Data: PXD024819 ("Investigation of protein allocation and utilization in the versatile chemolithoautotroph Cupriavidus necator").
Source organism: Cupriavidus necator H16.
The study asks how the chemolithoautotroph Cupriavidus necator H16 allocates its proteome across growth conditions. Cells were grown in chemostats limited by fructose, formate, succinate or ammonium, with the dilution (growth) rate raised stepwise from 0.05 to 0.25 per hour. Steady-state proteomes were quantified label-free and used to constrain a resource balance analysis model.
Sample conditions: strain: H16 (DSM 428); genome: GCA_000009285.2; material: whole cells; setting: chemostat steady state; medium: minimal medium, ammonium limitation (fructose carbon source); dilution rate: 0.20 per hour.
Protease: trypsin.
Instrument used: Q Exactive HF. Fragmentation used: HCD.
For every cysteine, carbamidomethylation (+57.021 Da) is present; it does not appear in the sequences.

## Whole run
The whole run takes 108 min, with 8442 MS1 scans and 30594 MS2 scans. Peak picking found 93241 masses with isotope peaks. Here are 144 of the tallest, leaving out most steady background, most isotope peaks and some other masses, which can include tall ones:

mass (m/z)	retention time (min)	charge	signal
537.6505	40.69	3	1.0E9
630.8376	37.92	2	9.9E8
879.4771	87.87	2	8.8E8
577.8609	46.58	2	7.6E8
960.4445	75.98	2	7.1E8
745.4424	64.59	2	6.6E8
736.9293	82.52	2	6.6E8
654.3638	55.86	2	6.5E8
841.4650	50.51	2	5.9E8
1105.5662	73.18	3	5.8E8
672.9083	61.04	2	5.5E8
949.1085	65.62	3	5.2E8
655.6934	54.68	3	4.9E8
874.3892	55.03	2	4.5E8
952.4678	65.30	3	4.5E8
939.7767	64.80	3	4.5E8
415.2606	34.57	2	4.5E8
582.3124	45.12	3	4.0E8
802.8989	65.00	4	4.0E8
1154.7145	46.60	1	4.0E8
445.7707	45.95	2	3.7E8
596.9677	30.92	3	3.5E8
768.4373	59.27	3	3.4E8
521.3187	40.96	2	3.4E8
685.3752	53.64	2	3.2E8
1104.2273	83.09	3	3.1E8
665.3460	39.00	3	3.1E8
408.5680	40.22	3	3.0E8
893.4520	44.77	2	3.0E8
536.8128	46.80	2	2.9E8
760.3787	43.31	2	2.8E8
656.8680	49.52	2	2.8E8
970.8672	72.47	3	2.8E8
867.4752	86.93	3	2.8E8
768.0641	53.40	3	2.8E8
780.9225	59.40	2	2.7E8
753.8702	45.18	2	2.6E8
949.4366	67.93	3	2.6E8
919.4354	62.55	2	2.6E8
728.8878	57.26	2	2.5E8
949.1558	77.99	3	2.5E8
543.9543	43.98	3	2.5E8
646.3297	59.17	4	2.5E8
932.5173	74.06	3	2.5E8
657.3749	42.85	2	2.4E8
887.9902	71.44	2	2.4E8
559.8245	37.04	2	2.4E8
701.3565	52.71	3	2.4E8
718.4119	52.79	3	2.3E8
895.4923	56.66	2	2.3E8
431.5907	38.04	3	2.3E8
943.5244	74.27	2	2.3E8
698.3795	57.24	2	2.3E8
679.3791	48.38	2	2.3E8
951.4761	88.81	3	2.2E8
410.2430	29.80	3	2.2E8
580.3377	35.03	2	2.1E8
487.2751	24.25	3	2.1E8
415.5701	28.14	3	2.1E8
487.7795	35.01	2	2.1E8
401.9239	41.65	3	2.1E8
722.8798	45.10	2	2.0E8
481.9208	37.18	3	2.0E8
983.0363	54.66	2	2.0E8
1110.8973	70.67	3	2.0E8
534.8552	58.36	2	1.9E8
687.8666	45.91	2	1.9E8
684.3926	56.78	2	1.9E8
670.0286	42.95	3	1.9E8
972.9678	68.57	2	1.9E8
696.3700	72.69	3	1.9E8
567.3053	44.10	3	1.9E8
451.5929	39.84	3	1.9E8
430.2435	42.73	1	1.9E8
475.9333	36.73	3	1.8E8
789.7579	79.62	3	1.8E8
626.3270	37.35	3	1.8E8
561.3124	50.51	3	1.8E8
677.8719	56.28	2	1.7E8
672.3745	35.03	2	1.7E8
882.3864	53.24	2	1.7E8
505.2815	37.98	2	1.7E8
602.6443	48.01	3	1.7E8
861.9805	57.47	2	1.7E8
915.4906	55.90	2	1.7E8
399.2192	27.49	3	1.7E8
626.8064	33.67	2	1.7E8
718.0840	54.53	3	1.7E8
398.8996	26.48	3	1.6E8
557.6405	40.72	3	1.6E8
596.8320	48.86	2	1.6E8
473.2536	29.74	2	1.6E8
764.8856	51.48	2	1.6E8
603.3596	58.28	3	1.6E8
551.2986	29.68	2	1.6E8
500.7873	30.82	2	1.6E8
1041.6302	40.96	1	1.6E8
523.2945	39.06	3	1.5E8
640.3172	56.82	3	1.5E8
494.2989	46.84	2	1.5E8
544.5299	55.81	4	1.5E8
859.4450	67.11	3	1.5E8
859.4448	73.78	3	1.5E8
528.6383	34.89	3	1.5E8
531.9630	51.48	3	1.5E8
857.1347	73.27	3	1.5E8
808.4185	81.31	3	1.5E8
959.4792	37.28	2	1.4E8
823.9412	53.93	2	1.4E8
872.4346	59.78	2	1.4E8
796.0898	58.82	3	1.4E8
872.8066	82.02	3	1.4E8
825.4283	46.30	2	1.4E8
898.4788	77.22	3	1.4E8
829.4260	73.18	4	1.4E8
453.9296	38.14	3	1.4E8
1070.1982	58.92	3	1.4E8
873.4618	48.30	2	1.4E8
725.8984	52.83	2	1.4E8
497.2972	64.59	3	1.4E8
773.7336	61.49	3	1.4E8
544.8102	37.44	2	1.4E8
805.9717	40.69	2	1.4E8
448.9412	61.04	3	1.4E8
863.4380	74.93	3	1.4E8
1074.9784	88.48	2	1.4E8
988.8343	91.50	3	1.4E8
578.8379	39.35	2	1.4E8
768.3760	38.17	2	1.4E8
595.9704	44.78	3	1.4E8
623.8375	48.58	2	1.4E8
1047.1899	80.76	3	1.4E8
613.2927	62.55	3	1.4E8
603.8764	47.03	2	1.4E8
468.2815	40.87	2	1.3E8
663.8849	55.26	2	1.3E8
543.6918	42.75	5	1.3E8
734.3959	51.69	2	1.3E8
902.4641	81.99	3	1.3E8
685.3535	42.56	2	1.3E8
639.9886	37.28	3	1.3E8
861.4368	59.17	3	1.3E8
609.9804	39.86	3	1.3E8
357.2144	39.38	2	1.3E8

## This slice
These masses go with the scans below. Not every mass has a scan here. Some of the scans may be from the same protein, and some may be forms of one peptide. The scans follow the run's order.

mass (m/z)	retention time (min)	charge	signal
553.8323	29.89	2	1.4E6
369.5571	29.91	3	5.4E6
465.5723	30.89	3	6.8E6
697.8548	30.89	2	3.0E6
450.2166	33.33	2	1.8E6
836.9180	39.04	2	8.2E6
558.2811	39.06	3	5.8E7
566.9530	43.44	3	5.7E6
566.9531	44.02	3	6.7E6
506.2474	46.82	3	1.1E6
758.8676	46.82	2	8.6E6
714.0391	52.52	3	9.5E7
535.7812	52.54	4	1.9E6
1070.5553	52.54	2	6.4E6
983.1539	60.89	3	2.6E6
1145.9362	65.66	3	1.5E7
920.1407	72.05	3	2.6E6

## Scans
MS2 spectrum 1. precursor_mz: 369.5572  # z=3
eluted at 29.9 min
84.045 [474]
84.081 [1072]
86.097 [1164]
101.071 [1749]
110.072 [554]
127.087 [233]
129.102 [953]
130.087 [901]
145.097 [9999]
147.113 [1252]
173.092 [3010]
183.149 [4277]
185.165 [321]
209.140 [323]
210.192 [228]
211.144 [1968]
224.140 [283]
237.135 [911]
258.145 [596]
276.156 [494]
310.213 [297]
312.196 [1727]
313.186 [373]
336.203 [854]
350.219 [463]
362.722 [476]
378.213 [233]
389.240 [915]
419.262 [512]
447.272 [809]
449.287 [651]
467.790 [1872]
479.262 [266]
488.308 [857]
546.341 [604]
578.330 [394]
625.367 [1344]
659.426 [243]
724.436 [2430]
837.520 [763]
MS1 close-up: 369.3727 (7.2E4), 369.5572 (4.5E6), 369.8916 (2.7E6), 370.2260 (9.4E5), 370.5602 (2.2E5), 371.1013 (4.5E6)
First choice: TAPIVHVLEK
Confidence: 99%
Protein: Cyclic nucleotide-binding domain-containing protein (hoxI, Q79IN9)
Fragment annotation:
145.10	a2
183.15	PI-28 internal
173.09	b2
724.44	y6
211.14	PI internal
467.79	y8^2
312.20	y8^3
625.37	y5
147.11	y1
86.10	imm(L/I)
84.08	imm(K-17)
129.10	y1-18
389.24	y3
237.14	VH internal
130.09	y1-17
488.31	y4
336.20	VHV internal
447.27	PIVH internal
837.52	y7
449.29	IVHV internal
546.34	PIVHV internal
258.15	y2-18
110.07	imm(H)
419.26	y7^2
276.16	y2
362.72	y6^2
84.05	imm(E-18)
350.22	IVH internal
313.19	y5^2
209.14	VH-28 internal
310.21	PIV internal
479.26	HVLE internal
659.43	PIVHVL internal

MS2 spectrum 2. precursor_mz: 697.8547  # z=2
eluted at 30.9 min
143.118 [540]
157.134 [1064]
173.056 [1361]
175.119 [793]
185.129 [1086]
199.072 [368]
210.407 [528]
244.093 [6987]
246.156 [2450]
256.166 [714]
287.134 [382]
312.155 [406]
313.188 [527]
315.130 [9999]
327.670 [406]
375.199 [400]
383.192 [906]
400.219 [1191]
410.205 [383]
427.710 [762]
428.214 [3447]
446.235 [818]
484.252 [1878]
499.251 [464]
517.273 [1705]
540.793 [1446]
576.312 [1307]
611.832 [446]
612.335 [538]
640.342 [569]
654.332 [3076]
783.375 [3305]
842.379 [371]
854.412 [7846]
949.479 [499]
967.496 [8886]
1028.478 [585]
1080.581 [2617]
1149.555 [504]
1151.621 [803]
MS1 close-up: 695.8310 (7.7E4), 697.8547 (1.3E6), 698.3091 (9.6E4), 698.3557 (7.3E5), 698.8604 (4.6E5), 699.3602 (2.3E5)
First choice: DGAAILAEHAAEAR
Confidence: 99%
Protein: Cyclic nucleotide-binding domain-containing protein (hoxI, Q79IN9)
Fragment annotation:
315.13	b4
967.50	y9
854.41	y8
244.09	b3
428.21	b5
783.38	y7
654.33	y6
1080.58	y10
246.16	y2
484.25	y9^2
517.27	y5
540.79	y10^2
173.06	b2
576.31	y11^2
400.22	a5
185.13	AI internal
157.13	AI-28 internal
446.24	y4
1151.62	y11
175.12	y1
427.71	y8^2
256.17	AAI internal
640.34	y13^2
612.34	b7
313.19	GAAI internal
1149.56	b12
949.48	b10
611.83	y12^2
375.20	y3
410.21	b5-18
287.13	a4

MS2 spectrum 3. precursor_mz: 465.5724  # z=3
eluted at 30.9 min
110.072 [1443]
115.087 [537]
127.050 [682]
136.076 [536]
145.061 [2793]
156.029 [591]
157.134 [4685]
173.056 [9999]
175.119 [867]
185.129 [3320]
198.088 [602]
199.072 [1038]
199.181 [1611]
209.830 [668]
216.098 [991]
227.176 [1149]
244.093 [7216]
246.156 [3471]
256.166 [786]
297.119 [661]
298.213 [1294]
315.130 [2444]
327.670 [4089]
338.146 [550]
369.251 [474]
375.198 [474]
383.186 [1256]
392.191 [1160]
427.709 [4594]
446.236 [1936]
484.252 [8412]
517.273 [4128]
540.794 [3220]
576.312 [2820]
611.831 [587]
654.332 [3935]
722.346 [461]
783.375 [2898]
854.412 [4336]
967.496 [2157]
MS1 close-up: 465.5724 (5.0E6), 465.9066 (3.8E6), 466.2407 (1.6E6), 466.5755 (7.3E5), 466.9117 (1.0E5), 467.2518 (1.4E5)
The same neutral mass as scan 2, in a different charge state and at about the same time. Shared peaks include scan 2's y7, y8, y8^2, y9, y9^2, y10^2, y11^2 and y12^2.
First choice: DGAAILAEHAAEAR
Confidence: 99%
Protein: Cyclic nucleotide-binding domain-containing protein (hoxI, Q79IN9)
Fragment annotation:
173.06	b2
484.25	y9^2
244.09	b3
157.13	AI-28 internal
427.71	y8^2
854.41	y8
517.27	y5
327.67	y6^2
654.33	y6
246.16	y2
185.13	AI internal
540.79	y10^2
783.38	y7
576.31	y11^2
145.06	a2
315.13	b4
967.50	y9
446.24	y4
199.18	IL-28 internal
110.07	imm(H)
298.21	AIL internal
383.19	y7-18^2
392.19	y7^2
227.18	IL internal
216.10	a3
175.12	y1
256.17	AAI internal
297.12	b4-18
611.83	y12^2
338.15	AEH internal
375.20	y3
369.25	AAIL internal

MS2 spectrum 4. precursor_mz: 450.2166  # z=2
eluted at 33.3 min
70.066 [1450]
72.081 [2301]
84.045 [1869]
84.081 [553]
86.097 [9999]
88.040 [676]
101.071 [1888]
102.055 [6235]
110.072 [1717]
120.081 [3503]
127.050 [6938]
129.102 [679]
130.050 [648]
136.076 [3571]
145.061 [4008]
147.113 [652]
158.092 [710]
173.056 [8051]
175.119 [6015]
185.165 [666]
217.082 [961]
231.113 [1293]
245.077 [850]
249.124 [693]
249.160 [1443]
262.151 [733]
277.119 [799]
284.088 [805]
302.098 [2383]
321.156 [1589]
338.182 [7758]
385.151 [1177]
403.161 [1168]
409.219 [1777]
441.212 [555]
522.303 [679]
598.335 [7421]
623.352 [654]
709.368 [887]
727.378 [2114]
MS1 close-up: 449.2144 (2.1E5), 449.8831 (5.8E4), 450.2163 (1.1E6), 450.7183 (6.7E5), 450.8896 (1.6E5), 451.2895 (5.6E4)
First choice: GDEFLYR
Confidence: 90%
Protein: Cyclic nucleotide-binding domain-containing protein (hoxI, Q79IN9)
Fragment annotation:
86.10	imm(L/I)
173.06	b2
338.18	y2
598.34	y4
102.06	imm(E)
175.12	y1
145.06	a2
136.08	imm(Y)
120.08	imm(F)
302.10	b3
727.38	y5
84.05	imm(E-18)
321.16	y2-17
217.08	DE-28 internal
709.37	y5-18
245.08	DE internal
284.09	b3-18
277.12	EF internal
158.09	y1-17
249.12	EF-28 internal
88.04	imm(D)
441.21	parent-18^2

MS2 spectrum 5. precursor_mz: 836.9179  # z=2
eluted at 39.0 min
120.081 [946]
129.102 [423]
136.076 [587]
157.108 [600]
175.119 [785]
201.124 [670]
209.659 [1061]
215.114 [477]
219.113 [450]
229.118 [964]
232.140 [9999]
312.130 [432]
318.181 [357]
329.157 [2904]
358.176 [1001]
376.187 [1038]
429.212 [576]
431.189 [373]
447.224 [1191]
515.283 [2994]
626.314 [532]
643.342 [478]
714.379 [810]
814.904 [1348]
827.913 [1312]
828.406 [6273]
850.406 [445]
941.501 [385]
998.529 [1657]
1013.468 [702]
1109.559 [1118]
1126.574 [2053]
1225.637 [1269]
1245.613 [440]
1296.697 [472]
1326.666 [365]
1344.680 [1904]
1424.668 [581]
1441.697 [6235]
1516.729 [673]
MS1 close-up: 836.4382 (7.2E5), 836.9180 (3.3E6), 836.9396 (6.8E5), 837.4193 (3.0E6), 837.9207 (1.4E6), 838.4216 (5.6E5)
First choice: RGDVTSSFYIVTDGR
Confidence: 99%
Protein: Cyclic nucleotide-binding domain-containing protein (hoxI, Q79IN9)
Fragment annotation:
232.14	y2
828.41	parent-17^2
1441.70	b13
329.16	b3
1344.68	y12
827.91	parent-18^2
120.08	imm(F)
175.12	y1
1013.47	b9
1516.73	y14
201.12	VT internal
157.11	y1-18
136.08	imm(Y)
1424.67	b13-17
643.34	y6-17
215.11	y2-17
850.41	b8
1245.61	y11
312.13	b3-17
431.19	y4-17
1326.67	b12
Apparently also in the isolation window: EVFAVQGNLAQPAAEK, 2+, precursor 836.44. Ions: b2 229.12, b3 376.19, b4 447.22, y5 515.28, y7 714.38, y9 941.50, y10 998.53, y13 1296.70

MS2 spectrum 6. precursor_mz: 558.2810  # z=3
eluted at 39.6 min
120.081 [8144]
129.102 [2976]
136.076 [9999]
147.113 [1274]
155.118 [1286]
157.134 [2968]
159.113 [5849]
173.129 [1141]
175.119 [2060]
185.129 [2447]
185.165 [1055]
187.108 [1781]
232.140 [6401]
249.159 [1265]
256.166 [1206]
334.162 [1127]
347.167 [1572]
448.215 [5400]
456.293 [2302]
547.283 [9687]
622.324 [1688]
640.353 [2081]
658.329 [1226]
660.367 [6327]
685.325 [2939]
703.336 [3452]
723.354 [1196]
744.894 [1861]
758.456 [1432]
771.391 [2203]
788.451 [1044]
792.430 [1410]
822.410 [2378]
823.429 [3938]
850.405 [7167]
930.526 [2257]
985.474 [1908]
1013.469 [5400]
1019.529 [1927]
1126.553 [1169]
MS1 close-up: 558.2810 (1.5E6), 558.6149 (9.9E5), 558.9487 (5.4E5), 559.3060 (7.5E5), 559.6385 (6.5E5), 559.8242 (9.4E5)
Same neutral mass as scan 5, in a different charge state. Shared peaks include scan 5's b8, b9, y1 and y2.
First choice: RGDVTSSFYIVTDGR
Confidence: 99%
Protein: Cyclic nucleotide-binding domain-containing protein (hoxI, Q79IN9)
Fragment annotation:
136.08	imm(Y)
547.28	y5
120.08	imm(F)
850.41	b8
232.14	y2
660.37	y6
448.22	y4
1013.47	b9
823.43	y7
703.34	b7
685.33	b7-18
822.41	a8
175.12	y1
985.47	a9
347.17	y3
1126.55	b10

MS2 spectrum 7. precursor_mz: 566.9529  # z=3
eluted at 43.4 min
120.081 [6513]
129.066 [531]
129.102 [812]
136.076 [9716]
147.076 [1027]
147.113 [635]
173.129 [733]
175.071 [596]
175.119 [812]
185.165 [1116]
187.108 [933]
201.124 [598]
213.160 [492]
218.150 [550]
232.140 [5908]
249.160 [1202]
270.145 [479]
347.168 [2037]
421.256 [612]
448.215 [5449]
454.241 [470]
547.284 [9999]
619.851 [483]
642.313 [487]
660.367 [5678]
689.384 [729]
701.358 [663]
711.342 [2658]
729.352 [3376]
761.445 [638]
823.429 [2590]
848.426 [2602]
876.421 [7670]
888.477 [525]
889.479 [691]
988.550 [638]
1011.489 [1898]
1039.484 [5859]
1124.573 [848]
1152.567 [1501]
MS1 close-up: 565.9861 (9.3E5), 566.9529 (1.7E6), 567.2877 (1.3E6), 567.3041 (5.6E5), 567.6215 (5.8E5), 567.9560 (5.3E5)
First choice: (+26)-RGDVTSSFYIVTDGR
Confidence: 40%
Protein: Cyclic nucleotide-binding domain-containing protein (hoxI, Q79IN9), if the peptide is right
Fragment annotation:
547.28	y5
136.08	imm(Y)
876.42	b8
120.08	imm(F)
232.14	y2
1039.48	b9
660.37	y6
448.22	y4
729.35	b7
711.34	b7-18
848.43	a8
823.43	y7
347.17	y3
1011.49	a9
1152.57	b10
185.17	IV-28 internal
147.08	SS-28 internal
1124.57	a10
175.12	y1
173.13	VT-28 internal
701.36	a7
201.12	VT internal
175.07	SS internal
213.16	IV internal
454.24	b4

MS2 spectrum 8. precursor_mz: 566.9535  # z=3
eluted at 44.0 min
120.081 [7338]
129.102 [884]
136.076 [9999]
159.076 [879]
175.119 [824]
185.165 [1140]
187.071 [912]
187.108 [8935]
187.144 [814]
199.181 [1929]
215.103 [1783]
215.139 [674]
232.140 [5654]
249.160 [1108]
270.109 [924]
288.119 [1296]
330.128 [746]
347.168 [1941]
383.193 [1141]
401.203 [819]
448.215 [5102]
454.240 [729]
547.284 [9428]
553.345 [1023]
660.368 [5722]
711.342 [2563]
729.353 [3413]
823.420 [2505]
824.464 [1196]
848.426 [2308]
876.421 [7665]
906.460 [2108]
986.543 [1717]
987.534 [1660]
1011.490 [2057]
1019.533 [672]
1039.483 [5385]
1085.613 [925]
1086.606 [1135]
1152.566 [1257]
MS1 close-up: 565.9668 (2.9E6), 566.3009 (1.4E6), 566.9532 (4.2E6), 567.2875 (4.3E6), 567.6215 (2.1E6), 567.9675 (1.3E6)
First choice: (+26)-RGDVTSSFYIVTDGR
Confidence: 35%
Protein: Cyclic nucleotide-binding domain-containing protein (hoxI, Q79IN9), if the peptide is right
Fragment annotation:
136.08	imm(Y)
547.28	y5
187.11	DV-28 internal
876.42	b8
120.08	imm(F)
660.37	y6
232.14	y2
1039.48	b9
448.22	y4
729.35	b7
711.34	b7-18
848.43	a8
1011.49	a9
347.17	y3
215.10	DV internal
1152.57	b10
175.12	y1
454.24	b4

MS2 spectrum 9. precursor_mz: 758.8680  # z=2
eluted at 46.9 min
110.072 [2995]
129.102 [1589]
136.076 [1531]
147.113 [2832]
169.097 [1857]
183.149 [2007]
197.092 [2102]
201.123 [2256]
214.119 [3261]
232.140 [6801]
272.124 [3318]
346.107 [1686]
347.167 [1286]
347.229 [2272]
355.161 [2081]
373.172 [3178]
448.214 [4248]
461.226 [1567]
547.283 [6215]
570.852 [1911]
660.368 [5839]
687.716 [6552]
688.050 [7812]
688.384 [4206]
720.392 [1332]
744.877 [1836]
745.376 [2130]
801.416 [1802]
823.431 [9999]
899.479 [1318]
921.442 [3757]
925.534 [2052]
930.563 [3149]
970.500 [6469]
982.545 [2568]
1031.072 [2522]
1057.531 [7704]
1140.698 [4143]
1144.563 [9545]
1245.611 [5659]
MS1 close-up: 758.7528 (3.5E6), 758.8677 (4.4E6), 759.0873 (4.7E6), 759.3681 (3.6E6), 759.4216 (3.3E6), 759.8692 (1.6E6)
Compared with scan 6, the neutral mass is about 156.10 Da lighter. The peaks in common include that scan's y2, y3, y4, y5, y6 and y7.
First choice: GDVTSSFYIVTDGR
Confidence: 99%
Protein: Cyclic nucleotide-binding domain-containing protein (hoxI, Q79IN9)
Fragment annotation:
823.43	y7
1144.56	y10
1057.53	y9
232.14	y2
970.50	y8
547.28	y5
660.37	y6
1245.61	y11
448.21	y4
272.12	b3
373.17	b4
201.12	VT internal
355.16	b4-18
136.08	imm(Y)
347.17	y3

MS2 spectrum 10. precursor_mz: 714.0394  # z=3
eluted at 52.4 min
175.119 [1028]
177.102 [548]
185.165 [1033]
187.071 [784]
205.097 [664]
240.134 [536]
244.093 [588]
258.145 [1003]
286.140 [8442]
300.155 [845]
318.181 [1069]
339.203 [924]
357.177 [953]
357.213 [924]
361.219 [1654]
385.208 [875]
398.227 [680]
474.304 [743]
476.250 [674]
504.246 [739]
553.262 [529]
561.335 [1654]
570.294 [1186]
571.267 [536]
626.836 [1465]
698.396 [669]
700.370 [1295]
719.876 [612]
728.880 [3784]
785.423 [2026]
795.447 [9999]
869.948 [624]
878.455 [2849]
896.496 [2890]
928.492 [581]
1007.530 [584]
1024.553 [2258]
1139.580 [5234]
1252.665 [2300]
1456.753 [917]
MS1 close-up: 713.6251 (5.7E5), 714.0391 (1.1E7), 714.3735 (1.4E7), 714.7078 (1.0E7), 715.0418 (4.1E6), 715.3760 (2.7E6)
First choice: GDLVGELGFIDQTPHSLSVR
Confidence: 99%
Protein: Cyclic nucleotide-binding domain-containing protein (hoxI, Q79IN9)
Fragment annotation:
795.45	y7
286.14	b3
1139.58	y10
728.88	y13^2
896.50	y8
878.46	y16^2
1252.67	y11
1024.55	y9
785.42	y14^2
361.22	y3
561.34	y5
626.84	y11^2
700.37	y12^2
570.29	y10^2
318.18	LGF internal
175.12	y1
258.15	a3
357.18	IDQ internal
357.21	a4
1456.75	y13
385.21	b4
300.16	GEL internal
187.07	GE internal
474.30	y4
504.25	FIDQ internal
398.23	y7^2
698.40	y6
205.10	GF internal
869.95	y16-17^2
719.88	y13-18^2
244.09	DQ internal
1007.53	y9-17
177.10	GF-28 internal
571.27	b6
553.26	b6-18

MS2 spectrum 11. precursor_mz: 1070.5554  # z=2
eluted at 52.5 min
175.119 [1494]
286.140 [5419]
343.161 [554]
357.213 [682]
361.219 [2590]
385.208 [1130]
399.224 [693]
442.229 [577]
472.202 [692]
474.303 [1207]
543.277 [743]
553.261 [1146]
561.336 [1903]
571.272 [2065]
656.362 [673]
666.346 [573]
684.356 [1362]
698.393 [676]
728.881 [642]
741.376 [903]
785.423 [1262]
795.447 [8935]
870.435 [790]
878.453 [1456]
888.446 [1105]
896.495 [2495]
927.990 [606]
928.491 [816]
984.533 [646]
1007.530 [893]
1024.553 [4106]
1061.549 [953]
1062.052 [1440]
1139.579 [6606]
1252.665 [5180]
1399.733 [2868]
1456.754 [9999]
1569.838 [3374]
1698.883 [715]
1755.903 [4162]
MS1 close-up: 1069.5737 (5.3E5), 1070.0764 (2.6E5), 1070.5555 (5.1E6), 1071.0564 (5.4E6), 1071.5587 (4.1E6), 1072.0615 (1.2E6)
Same neutral mass as scan 10, at another charge and at about the same time. Shared peaks include scan 10's y8, y9, y10, y11, y13, y13^2, y14^2 and y16^2.
First choice: GDLVGELGFIDQTPHSLSVR
Confidence: 99%
Protein: Cyclic nucleotide-binding domain-containing protein (hoxI, Q79IN9)
Fragment annotation:
1456.75	y13
795.45	y7
1139.58	y10
286.14	b3
1252.67	y11
1755.90	y16
1024.55	y9
1569.84	y14
1399.73	y12
361.22	y3
896.50	y8
571.27	b6
561.34	y5
175.12	y1
878.45	y16^2
1062.05	parent-17^2
684.36	b7
785.42	y14^2
474.30	y4
553.26	b6-18
385.21	b4
888.45	b9
1061.55	parent-18^2
741.38	b8
1007.53	y9-17
928.49	y17^2 13C
870.44	b9-18
543.28	a6
1698.88	y15
399.22	LVGE internal
357.21	a4
698.39	y6
656.36	a7
984.53	y18^2
728.88	y13^2
927.99	y17^2
442.23	b5
666.35	b7-18

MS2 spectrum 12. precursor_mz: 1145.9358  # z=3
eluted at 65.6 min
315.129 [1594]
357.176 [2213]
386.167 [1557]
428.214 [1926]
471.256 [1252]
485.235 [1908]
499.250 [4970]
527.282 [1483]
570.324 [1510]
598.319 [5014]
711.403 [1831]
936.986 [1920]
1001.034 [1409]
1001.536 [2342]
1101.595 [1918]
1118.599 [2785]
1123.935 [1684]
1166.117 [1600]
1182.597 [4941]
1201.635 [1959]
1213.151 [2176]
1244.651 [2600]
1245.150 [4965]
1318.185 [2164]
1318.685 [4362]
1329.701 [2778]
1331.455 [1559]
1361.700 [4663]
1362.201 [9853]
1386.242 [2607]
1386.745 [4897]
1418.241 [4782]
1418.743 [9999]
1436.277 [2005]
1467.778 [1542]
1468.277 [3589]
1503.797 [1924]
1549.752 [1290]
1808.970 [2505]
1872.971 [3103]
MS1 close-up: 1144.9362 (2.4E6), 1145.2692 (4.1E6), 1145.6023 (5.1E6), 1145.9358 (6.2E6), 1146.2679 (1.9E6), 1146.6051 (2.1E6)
First choice: ALGDAAVLSFSAESIKPLITEHPELIFNFM(ox)R isolated at M+3
Confidence: 90%
Protein: Cyclic nucleotide-binding domain-containing protein (hoxI, Q79IN9)
Fragment annotation:
1418.74	y24^2 13C
1362.20	y23^2 13C
598.32	b7
499.25	b6
1245.15	y21^2 13C
1182.60	y9
1386.75	y24-64^2 13C
1418.24	y24^2
1361.70	y23^2
1318.69	y22^2 13C
1468.28	y25^2 13C
1872.97	y15
1118.60	y9-64
1329.70	y23-64^2
1386.24	y24-64^2
1244.65	y21^2
1808.97	y15-64
1001.54	y16^2 13C
357.18	b4
1318.19	y22^2
428.21	b5
936.99	y15^2
711.40	b8
1166.12	b23-17^2
315.13	GDAA internal
1467.78	y25^2
570.32	a7
1001.03	y16^2
1549.75	y12
471.26	a6

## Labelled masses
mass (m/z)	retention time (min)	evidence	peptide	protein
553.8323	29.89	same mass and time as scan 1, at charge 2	TAPIVHVLEK	hoxI
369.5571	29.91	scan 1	TAPIVHVLEK	hoxI
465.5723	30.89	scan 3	DGAAILAEHAAEAR	hoxI
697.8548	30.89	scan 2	DGAAILAEHAAEAR	hoxI
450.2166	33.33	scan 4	GDEFLYR	hoxI
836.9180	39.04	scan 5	RGDVTSSFYIVTDGR	hoxI
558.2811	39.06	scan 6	RGDVTSSFYIVTDGR	hoxI
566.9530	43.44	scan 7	(+26)-RGDVTSSFYIVTDGR (only a guess)	hoxI, if the peptide is right
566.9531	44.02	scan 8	(+26)-RGDVTSSFYIVTDGR (only a guess)	hoxI, if the peptide is right
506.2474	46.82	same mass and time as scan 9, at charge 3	GDVTSSFYIVTDGR	hoxI
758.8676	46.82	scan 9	GDVTSSFYIVTDGR	hoxI
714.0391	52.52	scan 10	GDLVGELGFIDQTPHSLSVR	hoxI
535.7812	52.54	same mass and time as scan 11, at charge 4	GDLVGELGFIDQTPHSLSVR	hoxI
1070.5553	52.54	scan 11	GDLVGELGFIDQTPHSLSVR	hoxI
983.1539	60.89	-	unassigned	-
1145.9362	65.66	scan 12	ALGDAAVLSFSAESIKPLITEHPELIFNFM(ox)R isolated at M+3	hoxI
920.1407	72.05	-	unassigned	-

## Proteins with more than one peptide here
- Scans 1, 2, 3, 4, 5, 6, 9, 10, 11 and 12: 7 peptides of Cyclic nucleotide-binding domain-containing protein (hoxI, Q79IN9). These scans cover residues 25-38, 42-63 and 75-135 of its 167 residues. Scans 7 and 8 may belong here too.